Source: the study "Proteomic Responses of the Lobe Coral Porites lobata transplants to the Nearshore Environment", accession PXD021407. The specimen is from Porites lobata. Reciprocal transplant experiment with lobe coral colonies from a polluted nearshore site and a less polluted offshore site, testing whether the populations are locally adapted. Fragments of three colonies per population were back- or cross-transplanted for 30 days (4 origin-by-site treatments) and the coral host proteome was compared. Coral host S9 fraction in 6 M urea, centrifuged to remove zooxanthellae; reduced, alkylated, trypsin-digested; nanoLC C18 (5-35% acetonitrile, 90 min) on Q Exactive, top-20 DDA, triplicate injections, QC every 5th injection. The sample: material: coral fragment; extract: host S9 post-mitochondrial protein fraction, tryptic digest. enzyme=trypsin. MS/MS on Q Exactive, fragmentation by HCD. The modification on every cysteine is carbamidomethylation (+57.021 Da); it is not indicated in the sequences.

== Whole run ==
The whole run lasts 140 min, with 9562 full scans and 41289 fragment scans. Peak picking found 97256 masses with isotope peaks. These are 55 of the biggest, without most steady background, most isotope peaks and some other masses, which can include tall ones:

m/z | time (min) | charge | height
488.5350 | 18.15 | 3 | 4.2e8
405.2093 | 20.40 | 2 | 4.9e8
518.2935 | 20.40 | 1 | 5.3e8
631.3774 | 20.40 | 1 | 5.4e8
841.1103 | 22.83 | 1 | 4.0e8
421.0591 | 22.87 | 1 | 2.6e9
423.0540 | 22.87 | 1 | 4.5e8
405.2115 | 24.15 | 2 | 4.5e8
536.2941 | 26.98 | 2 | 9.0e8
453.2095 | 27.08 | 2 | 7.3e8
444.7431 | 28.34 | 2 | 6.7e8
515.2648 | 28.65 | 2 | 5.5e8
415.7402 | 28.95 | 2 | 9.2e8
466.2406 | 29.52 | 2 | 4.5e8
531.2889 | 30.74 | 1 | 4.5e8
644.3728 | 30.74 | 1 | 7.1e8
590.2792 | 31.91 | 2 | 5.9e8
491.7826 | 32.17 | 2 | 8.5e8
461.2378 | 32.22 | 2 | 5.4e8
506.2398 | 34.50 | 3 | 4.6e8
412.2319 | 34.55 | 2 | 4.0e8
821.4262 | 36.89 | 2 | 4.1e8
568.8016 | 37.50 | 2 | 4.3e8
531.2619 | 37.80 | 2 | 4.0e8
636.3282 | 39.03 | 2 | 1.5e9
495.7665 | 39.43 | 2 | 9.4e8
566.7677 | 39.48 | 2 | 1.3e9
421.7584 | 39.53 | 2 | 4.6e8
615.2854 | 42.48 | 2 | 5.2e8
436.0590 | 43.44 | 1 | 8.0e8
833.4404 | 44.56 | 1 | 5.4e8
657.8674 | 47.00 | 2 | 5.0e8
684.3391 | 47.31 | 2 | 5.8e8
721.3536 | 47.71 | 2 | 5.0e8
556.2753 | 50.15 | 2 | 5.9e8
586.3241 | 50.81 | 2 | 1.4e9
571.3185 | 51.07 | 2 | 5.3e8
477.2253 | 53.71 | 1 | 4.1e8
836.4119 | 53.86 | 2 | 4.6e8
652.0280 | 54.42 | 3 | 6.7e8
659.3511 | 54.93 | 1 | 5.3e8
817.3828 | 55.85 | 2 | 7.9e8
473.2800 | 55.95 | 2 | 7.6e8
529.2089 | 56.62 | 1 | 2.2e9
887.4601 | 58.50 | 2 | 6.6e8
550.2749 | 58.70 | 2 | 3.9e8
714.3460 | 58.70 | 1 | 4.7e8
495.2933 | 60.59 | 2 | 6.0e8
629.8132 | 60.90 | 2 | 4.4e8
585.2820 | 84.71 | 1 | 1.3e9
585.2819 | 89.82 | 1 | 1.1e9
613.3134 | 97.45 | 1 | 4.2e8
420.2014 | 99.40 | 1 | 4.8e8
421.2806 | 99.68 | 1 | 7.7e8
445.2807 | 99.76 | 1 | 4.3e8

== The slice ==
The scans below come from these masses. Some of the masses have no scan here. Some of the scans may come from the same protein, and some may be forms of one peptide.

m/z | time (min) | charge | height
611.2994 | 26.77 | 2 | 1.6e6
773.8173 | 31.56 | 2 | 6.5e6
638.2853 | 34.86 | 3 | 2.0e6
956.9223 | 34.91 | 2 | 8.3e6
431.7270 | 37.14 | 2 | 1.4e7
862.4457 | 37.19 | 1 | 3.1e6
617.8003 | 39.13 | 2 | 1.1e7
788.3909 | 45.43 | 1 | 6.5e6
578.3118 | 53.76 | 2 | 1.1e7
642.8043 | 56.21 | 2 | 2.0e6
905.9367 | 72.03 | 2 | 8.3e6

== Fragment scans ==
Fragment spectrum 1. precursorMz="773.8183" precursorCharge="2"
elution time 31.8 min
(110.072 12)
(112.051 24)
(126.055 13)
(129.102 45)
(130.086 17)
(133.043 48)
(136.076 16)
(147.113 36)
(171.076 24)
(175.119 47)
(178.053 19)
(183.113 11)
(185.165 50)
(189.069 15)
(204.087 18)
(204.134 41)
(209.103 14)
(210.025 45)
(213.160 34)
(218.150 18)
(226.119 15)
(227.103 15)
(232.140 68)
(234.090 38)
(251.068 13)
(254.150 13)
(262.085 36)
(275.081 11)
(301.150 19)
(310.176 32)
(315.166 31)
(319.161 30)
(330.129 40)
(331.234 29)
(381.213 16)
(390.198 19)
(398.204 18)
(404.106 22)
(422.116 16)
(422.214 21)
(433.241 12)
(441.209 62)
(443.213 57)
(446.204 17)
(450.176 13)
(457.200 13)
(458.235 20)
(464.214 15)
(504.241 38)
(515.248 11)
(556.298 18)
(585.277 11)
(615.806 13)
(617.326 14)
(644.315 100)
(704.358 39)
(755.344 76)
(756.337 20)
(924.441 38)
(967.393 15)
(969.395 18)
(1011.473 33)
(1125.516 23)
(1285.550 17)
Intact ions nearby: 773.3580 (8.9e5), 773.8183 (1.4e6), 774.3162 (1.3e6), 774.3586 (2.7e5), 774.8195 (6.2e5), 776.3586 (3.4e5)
Best match: CTCNSGYSLNADGK, 0.99
Protein: Sushi, von Willebrand factor type A, EGF and pentraxin domain-containing protein 1-like (PLOB_00021381, A0ABN8NLK2)
Assigned peaks: 133.043 = a1, 129.102 = y1-H2O, 204.134 = y2, 704.358 = y7, 924.441 = y9, 234.090 = a2, 504.241 = y5, 262.085 = b2, 147.113 = y1, 1011.473 = y10, 315.166 = int(SLN), 319.161 = y3, 1125.516 = y11, 404.106 = b3-H2O, 390.198 = y4, 301.150 = y3-H2O, 1285.550 = y12, 130.086 = y1-NH3, 136.076 = imm. Y, 422.116 = b3, 617.326 = y6

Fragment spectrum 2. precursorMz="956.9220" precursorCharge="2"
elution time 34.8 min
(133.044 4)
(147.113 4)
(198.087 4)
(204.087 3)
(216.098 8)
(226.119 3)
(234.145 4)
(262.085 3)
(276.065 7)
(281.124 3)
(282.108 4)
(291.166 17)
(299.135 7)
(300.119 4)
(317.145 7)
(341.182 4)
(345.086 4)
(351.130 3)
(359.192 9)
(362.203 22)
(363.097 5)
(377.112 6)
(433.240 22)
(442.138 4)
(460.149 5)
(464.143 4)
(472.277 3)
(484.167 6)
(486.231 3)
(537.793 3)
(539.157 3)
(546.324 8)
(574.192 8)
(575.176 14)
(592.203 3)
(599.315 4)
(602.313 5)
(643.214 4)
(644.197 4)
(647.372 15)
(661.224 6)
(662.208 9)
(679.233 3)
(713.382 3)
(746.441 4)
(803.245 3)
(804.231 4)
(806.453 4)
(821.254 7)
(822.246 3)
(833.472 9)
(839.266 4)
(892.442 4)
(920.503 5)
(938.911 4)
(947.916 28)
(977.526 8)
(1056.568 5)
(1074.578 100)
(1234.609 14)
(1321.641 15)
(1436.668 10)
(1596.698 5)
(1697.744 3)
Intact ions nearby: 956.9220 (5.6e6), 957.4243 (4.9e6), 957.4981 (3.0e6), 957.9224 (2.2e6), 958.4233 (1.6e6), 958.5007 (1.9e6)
Best match: QSTCDSCPGSSVTLAAGSK, 0.99
Protein: Sushi, von Willebrand factor type A, EGF and pentraxin domain-containing protein 1-like (PLOB_00021381, A0ABN8NLK2)
Assigned peaks: 1074.578 = y12, 947.916 = p-H2O(2+), 362.203 = y4, 433.240 = y5, 291.166 = y3, 1321.641 = y14, 647.372 = y7, 575.176 = b5-NH3, 1234.609 = y13, 1436.668 = y15, 662.208 = b6-NH3, 833.472 = y9, 216.098 = b2, 546.324 = y6, 574.192 = b5-H2O, 977.526 = y11, 821.254 = b7-H2O, 276.065 = int(CD), 299.135 = b3-H2O, 317.145 = b3, 661.224 = b6-H2O, 377.112 = int(TCD), 1596.698 = y16, 920.503 = y10, 363.097 = int(CDS), 1056.568 = y12-H2O, 460.149 = b4-NH3, 300.119 = b3-NH3, 839.266 = b7, 133.044 = imm. C(cam), 464.143 = int(STCD), 147.113 = y1, 234.145 = y2, 198.087 = b2-H2O, 746.441 = y8, 345.086 = int(CDS-H2O), 262.085 = int(TC), 592.203 = b5, 679.233 = b6, 1697.744 = y17, 537.793 = y12(2+), 822.246 = b7-NH3

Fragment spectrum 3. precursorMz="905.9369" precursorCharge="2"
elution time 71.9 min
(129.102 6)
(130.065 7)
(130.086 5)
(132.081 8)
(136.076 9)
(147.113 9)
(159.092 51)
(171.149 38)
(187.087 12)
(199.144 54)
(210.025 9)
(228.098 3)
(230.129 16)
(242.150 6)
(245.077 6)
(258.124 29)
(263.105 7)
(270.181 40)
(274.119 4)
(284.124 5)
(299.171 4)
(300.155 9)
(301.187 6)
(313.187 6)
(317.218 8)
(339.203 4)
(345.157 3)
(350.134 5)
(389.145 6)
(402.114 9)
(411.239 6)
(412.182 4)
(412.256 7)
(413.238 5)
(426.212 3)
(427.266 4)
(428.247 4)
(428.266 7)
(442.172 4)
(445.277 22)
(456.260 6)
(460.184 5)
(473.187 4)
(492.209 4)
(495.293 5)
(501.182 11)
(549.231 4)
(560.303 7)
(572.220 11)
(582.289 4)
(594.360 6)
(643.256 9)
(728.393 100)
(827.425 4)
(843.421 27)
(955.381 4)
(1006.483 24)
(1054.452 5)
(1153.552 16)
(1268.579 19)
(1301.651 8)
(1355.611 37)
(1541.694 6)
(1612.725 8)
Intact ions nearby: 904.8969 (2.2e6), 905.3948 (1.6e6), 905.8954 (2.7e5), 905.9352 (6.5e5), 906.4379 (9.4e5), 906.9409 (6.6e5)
Best match: VVAWSDFYDPADQGIK, 0.99
Protein: Sushi, von Willebrand factor type A, EGF and pentraxin domain-containing protein 1-like (PLOB_00021381, A0ABN8NLK2)
Assigned peaks: 728.393 = y7, 199.144 = b2, 159.092 = imm. W, 270.181 = b3, 171.149 = a2, 1355.611 = y12, 258.124 = int(AW), 843.421 = y8, 1006.483 = y9, 445.277 = y4, 1268.579 = y11, 230.129 = int(AW-CO), 1153.552 = y10, 147.113 = y1, 136.076 = imm. Y, 1612.725 = y14, 317.218 = y3, 560.303 = y5, 428.266 = a4, 389.145 = int(WSD), 1541.694 = y13, 456.260 = b4, 129.102 = y1-H2O, 130.086 = y1-NH3, 460.184 = int(AWSD), 284.124 = int(DPA), 350.134 = int(SDF), 274.119 = int(WS), 427.266 = y4-H2O, 412.182 = int(PADQ), 428.247 = y4-NH3, 299.171 = int(QGI), 582.289 = int(PADQGI), 345.157 = int(AWS)

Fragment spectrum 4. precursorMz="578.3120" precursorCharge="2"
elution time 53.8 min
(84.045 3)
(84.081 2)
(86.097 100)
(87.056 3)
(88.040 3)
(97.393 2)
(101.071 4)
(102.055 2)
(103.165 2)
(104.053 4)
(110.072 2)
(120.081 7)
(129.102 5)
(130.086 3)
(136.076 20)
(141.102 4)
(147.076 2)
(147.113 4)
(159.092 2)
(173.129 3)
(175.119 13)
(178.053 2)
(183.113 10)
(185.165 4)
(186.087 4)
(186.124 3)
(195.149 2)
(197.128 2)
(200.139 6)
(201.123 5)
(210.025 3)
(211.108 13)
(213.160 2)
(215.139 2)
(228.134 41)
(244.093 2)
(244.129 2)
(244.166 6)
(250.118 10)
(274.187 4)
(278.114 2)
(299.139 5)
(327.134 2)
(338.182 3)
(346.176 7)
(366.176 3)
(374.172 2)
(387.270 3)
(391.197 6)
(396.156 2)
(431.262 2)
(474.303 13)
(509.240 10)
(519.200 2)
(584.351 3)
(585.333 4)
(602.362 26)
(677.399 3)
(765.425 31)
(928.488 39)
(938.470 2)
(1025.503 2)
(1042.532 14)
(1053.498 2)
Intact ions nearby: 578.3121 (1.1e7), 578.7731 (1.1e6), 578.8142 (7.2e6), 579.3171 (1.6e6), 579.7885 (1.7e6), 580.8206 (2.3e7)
Best match: INYYQSLVR, 0.99
Protein: Sushi, von Willebrand factor type A, EGF and pentraxin domain-containing protein 1-like (PLOB_00021381, A0ABN8NLK2)
Assigned peaks: 86.097 = imm. L/I, 228.134 = b2, 928.488 = y7, 765.425 = y6, 602.362 = y5, 136.076 = imm. Y, 1042.532 = y8, 211.108 = b2-NH3, 474.303 = y4, 175.119 = y1, 183.113 = int(SL-H2O), 250.118 = int(NY-CO), 200.139 = a2, 391.197 = b3, 201.123 = int(SL), 299.139 = int(YY-CO), 185.165 = int(LV-CO), 274.187 = y2, 101.071 = imm. Q, 585.333 = y5-NH3, 584.351 = y5-H2O, 173.129 = int(SL-CO), 387.270 = y3, 84.045 = imm. Q-NH3, 87.056 = imm. N, 278.114 = int(NY), 1025.503 = y8-NH3, 327.134 = int(YY), 374.172 = b3-NH3, 213.160 = int(LV)

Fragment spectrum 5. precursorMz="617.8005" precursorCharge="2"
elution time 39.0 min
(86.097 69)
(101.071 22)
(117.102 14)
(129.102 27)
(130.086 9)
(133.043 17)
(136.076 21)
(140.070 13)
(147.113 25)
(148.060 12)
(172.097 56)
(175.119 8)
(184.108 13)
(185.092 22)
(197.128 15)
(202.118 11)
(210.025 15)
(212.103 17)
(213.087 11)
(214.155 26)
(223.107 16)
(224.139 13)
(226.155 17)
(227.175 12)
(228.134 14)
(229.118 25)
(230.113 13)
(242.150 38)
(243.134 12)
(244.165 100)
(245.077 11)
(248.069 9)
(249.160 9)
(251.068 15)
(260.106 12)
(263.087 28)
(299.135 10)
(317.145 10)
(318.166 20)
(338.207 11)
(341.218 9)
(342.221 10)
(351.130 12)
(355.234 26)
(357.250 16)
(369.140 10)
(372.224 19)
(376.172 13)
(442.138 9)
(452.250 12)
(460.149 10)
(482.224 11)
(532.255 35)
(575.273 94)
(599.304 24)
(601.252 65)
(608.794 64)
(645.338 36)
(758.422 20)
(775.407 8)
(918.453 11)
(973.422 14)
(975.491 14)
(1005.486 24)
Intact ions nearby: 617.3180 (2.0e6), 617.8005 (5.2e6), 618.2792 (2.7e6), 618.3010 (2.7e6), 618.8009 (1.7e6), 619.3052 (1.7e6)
Best match: QTSCLLCGAPK, 0.99
Protein: Sushi, von Willebrand factor type A, EGF and pentraxin domain-containing protein 1-like (PLOB_00021381, A0ABN8NLK2)
Assigned peaks: 244.165 = y2, 86.097 = imm. L/I, 608.794 = p-H2O(2+), 645.338 = y6, 532.255 = y5, 129.102 = y1-H2O, 147.113 = y1, 1005.486 = y9, 101.071 = a1, 758.422 = y7, 372.224 = y4, 133.043 = imm. C(cam), 212.103 = b2-H2O, 226.155 = y2-H2O, 973.422 = b9-H2O, 230.113 = b2, 918.453 = y8, 202.118 = a2, 213.087 = b2-NH3, 317.145 = b3, 299.135 = b3-H2O, 460.149 = b4-NH3, 130.086 = y1-NH3

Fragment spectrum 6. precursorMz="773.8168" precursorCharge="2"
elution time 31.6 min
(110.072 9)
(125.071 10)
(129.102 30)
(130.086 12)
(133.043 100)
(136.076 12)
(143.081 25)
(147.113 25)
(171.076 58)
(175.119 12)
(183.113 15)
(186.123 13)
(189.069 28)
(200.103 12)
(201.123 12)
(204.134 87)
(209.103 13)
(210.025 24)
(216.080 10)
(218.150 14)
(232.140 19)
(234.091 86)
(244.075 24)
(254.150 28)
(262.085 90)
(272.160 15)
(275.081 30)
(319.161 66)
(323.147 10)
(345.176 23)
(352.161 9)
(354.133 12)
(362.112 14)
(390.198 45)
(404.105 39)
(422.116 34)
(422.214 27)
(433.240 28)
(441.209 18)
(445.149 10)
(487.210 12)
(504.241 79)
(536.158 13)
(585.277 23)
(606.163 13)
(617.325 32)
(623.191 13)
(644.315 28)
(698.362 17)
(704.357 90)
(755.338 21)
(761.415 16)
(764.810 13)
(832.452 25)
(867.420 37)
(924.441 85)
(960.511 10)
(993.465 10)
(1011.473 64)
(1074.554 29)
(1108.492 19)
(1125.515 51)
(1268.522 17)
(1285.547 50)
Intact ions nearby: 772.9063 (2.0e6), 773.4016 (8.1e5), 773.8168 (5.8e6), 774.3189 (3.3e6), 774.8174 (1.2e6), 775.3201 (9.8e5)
The same precursor as scan 1 and at about the same time. The peaks in common include that scan's y4, y5, y6, y7, y9, y10, y11 and y12.
Best match: CTCNSGYSLNADGK, 0.99
Protein: Sushi, von Willebrand factor type A, EGF and pentraxin domain-containing protein 1-like (PLOB_00021381, A0ABN8NLK2)
Assigned peaks: 133.043 = a1, 262.085 = b2, 704.357 = y7, 204.134 = y2, 234.091 = a2, 924.441 = y9, 504.241 = y5, 319.161 = y3, 1011.473 = y10, 1125.515 = y11, 1285.547 = y12, 390.198 = y4, 404.105 = b3-H2O, 867.420 = y8, 422.116 = b3, 617.325 = y6, 129.102 = y1-H2O, 275.081 = int(CN), 147.113 = y1, 244.075 = b2-H2O, 1108.492 = y11-NH3, 1268.522 = y12-NH3, 183.113 = int(SL-H2O), 362.112 = int(CNS), 764.810 = p-H2O(2+), 536.158 = b4, 606.163 = b5-NH3, 186.123 = y2-H2O, 623.191 = b5, 130.086 = y1-NH3, 201.123 = int(SL), 136.076 = imm. Y, 487.210 = y5-NH3, 993.465 = y10-H2O

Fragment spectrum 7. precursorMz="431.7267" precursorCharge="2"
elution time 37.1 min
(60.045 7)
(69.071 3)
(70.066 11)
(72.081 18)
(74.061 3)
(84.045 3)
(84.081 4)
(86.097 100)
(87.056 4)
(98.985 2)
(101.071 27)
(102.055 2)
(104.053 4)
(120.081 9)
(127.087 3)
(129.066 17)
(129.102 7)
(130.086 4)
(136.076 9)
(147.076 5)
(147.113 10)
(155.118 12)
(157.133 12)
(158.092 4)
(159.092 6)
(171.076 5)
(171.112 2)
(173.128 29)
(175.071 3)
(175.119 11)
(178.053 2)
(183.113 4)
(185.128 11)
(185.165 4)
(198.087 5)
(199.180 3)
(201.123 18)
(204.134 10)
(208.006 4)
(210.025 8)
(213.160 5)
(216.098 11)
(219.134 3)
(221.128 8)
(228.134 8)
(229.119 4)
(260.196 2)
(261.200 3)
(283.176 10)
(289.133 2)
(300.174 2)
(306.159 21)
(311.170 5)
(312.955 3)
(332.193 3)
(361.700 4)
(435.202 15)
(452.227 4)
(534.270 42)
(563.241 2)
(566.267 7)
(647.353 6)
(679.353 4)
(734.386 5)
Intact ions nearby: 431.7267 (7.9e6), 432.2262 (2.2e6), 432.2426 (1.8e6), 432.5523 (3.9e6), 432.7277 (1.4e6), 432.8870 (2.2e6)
Best match: GASIVEMR, 0.95
Protein: Sushi, von Willebrand factor type A, EGF and pentraxin domain-containing protein 1-like (PLOB_00021381, A0ABN8NLK2)
Assigned peaks: 86.097 = imm. L/I, 534.270 = y4, 173.128 = int(SI-CO), 101.071 = a2, 306.159 = y2, 72.081 = imm. V, 201.123 = int(SI), 129.066 = b2, 435.202 = y3, 216.098 = b3, 175.119 = y1, 60.045 = imm. S, 647.353 = y5, 198.087 = b3-H2O, 734.386 = y6, 311.170 = b4-H2O, 213.160 = int(IV), 185.165 = int(IV-CO), 104.053 = imm. M, 229.119 = int(VE), 183.113 = int(SI-H2O), 158.092 = y1-NH3, 84.045 = imm. E-H2O, 289.133 = y2-NH3, 102.055 = imm. E

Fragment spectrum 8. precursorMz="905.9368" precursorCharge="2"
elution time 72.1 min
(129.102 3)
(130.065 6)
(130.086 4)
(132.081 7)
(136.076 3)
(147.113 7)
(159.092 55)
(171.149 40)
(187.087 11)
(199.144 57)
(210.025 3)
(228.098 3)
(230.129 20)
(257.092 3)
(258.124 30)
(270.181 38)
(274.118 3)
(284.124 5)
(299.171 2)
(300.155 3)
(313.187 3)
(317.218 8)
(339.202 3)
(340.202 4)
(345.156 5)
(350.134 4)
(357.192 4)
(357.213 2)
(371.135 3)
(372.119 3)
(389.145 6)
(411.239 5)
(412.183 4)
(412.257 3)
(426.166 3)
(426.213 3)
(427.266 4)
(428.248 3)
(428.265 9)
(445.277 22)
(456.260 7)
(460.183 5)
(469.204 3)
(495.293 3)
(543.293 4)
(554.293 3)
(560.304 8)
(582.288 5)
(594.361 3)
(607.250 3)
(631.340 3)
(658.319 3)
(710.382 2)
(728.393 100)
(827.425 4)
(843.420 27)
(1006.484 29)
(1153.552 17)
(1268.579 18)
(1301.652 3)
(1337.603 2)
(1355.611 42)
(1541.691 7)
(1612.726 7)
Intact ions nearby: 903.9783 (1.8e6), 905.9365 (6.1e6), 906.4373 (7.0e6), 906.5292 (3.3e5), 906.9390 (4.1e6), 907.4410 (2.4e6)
Same precursor as scan 3 and at about the same time. Shared peaks include scan 3's y7, y8, y9, y10, y11, y12, y13 and y14.
Best match: VVAWSDFYDPADQGIK, 0.99
Protein: Sushi, von Willebrand factor type A, EGF and pentraxin domain-containing protein 1-like (PLOB_00021381, A0ABN8NLK2)
Assigned peaks: 728.393 = y7, 199.144 = b2, 159.092 = imm. W, 1355.611 = y12, 171.149 = a2, 270.181 = b3, 258.124 = int(AW), 1006.484 = y9, 843.420 = y8, 445.277 = y4, 230.129 = int(AW-CO), 1268.579 = y11, 1153.552 = y10, 428.265 = a4, 560.304 = y5, 317.218 = y3, 1612.726 = y14, 456.260 = b4, 147.113 = y1, 1541.691 = y13, 389.145 = int(WSD), 460.183 = int(AWSD), 345.156 = int(AWS), 284.124 = int(DPA), 582.288 = int(PADQGI), 350.134 = int(SDF), 412.183 = int(PADQ), 357.192 = int(VAW), 130.086 = y1-NH3, 427.266 = y4-H2O, 543.293 = b5, 274.118 = int(WS), 658.319 = b6, 631.340 = y6, 129.102 = y1-H2O, 428.248 = y4-NH3, 426.166 = int(DFY), 469.204 = int(PADQG), 136.076 = imm. Y, 371.135 = int(WSD-H2O), 710.382 = y7-H2O, 299.171 = int(QGI), 1337.603 = y12-H2O

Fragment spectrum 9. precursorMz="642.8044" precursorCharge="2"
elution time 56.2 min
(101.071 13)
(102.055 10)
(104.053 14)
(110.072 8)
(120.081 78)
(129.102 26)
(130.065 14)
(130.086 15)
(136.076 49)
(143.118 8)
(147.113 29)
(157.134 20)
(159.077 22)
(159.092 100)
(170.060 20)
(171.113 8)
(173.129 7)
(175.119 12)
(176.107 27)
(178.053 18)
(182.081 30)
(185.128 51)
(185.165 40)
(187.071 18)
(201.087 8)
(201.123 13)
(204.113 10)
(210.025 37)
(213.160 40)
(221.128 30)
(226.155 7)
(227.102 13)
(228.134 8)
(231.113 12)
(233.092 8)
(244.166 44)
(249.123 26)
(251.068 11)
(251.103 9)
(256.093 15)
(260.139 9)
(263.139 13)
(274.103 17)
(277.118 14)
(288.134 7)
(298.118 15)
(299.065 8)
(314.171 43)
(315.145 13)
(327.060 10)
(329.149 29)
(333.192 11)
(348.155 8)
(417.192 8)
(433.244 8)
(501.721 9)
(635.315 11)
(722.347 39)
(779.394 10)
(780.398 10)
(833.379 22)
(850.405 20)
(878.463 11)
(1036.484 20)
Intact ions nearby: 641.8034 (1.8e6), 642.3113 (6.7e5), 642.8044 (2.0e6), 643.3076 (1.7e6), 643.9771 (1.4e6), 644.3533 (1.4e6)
Best match: FTWQSSSGAWK, 0.99
Protein: Sushi, von Willebrand factor type A, EGF and pentraxin domain-containing protein 1-like (PLOB_00021381, A0ABN8NLK2)
Assigned peaks: 159.092 = imm. W, 120.081 = imm. F, 722.347 = y7, 221.128 = a2, 147.113 = y1, 249.123 = b2, 129.102 = y1-H2O, 833.379 = y8-NH3, 1036.484 = y9, 850.405 = y8, 130.086 = y1-NH3, 101.071 = imm. Q, 315.145 = int(GAW), 231.113 = b2-H2O, 635.315 = y6, 333.192 = y2, 417.192 = b3-H2O

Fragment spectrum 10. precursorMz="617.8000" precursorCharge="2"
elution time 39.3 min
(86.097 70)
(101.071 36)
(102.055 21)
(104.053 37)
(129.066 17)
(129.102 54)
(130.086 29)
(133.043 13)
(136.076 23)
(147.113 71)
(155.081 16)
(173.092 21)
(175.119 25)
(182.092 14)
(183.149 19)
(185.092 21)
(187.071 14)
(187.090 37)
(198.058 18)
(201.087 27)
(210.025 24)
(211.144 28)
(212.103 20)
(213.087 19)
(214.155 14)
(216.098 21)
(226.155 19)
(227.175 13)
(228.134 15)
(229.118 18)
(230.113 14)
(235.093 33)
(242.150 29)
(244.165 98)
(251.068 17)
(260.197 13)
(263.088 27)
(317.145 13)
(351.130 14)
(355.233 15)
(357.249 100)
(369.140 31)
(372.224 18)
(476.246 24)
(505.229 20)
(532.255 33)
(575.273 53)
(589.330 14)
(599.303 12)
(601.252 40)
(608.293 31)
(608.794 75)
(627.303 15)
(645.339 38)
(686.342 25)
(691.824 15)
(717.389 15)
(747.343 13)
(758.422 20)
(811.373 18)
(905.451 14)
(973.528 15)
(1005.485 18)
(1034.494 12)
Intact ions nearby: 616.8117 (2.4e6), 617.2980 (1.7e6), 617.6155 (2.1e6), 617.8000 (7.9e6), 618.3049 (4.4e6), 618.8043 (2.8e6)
The same precursor as scan 5 and at about the same time. Shared peaks include that scan's b3, y1, y2, y4, y5, y6, y7 and y9.
Best match: QTSCLLCGAPK, 0.99
Protein: Sushi, von Willebrand factor type A, EGF and pentraxin domain-containing protein 1-like (PLOB_00021381, A0ABN8NLK2)
Assigned peaks: 244.165 = y2, 608.794 = p-H2O(2+), 147.113 = y1, 86.097 = imm. L/I, 129.102 = y1-H2O, 645.339 = y6, 101.071 = a1, 532.255 = y5, 130.086 = y1-NH3, 212.103 = b2-H2O, 758.422 = y7, 226.155 = y2-H2O, 213.087 = b2-NH3, 1005.485 = y9, 372.224 = y4, 230.113 = b2, 133.043 = imm. C(cam), 317.145 = b3

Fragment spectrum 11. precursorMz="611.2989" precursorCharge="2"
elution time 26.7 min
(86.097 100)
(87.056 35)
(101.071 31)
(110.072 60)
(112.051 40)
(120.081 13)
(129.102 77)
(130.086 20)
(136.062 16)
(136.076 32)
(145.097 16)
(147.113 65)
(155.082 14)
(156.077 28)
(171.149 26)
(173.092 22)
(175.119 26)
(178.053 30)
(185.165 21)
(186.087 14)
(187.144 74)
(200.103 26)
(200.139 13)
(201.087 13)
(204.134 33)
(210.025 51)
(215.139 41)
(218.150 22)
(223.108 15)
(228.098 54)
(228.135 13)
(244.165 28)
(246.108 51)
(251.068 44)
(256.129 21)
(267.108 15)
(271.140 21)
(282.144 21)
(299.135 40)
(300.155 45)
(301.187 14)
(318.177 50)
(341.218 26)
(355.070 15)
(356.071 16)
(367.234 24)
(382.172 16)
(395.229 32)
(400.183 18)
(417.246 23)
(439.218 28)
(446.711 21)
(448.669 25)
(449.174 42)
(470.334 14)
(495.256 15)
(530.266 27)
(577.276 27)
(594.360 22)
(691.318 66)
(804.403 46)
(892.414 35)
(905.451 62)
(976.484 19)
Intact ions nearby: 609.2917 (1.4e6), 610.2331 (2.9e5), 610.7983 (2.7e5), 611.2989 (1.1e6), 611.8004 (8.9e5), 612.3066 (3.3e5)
Best match: SGTATLNCVNGK, 0.99
Protein: Sushi, von Willebrand factor type A, EGF and pentraxin domain-containing protein 1-like (PLOB_00021381, A0ABN8NLK2)
Assigned peaks: 86.097 = imm. L/I, 129.102 = y1-H2O, 691.318 = y6, 147.113 = y1, 905.451 = y8, 228.098 = b3-H2O, 246.108 = b3, 318.177 = y3, 804.403 = y7, 299.135 = b4-H2O, 87.056 = imm. N, 204.134 = y2, 530.266 = y10-H2O(2+), 577.276 = y5, 417.246 = y4, 271.140 = int(VNG), 130.086 = y1-NH3, 976.484 = y9, 400.183 = b5-H2O

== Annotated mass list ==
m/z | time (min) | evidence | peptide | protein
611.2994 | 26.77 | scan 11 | SGTATLNCVNGK | Sushi, von Willebrand factor type A, EGF and pentraxin domain-containing protein 1-like (A0ABN8NLK2)
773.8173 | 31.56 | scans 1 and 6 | CTCNSGYSLNADGK | Sushi, von Willebrand factor type A, EGF and pentraxin domain-containing protein 1-like (A0ABN8NLK2)
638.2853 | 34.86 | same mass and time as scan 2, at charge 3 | QSTCDSCPGSSVTLAAGSK | Sushi, von Willebrand factor type A, EGF and pentraxin domain-containing protein 1-like (A0ABN8NLK2)
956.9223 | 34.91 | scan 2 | QSTCDSCPGSSVTLAAGSK | Sushi, von Willebrand factor type A, EGF and pentraxin domain-containing protein 1-like (A0ABN8NLK2)
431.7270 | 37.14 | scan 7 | GASIVEMR | Sushi, von Willebrand factor type A, EGF and pentraxin domain-containing protein 1-like (A0ABN8NLK2)
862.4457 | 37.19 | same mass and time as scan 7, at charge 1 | GASIVEMR | Sushi, von Willebrand factor type A, EGF and pentraxin domain-containing protein 1-like (A0ABN8NLK2)
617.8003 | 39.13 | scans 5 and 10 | QTSCLLCGAPK | Sushi, von Willebrand factor type A, EGF and pentraxin domain-containing protein 1-like (A0ABN8NLK2)
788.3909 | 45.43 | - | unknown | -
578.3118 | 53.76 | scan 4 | INYYQSLVR | Sushi, von Willebrand factor type A, EGF and pentraxin domain-containing protein 1-like (A0ABN8NLK2)
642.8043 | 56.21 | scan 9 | FTWQSSSGAWK | Sushi, von Willebrand factor type A, EGF and pentraxin domain-containing protein 1-like (A0ABN8NLK2)
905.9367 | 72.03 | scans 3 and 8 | VVAWSDFYDPADQGIK | Sushi, von Willebrand factor type A, EGF and pentraxin domain-containing protein 1-like (A0ABN8NLK2)

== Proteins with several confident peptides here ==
- Scans 1, 2, 3, 4, 5, 6, 7, 8, 9, 10 and 11: 8 peptides of Sushi, von Willebrand factor type A, EGF and pentraxin domain-containing protein 1-like (PLOB_00021381, A0ABN8NLK2). These scans cover residues 991-1018, 1054-1064, 1323-1330, 1403-1413, 1492-1507, 1674-1685 and 1719-1732 of its 2400 residues.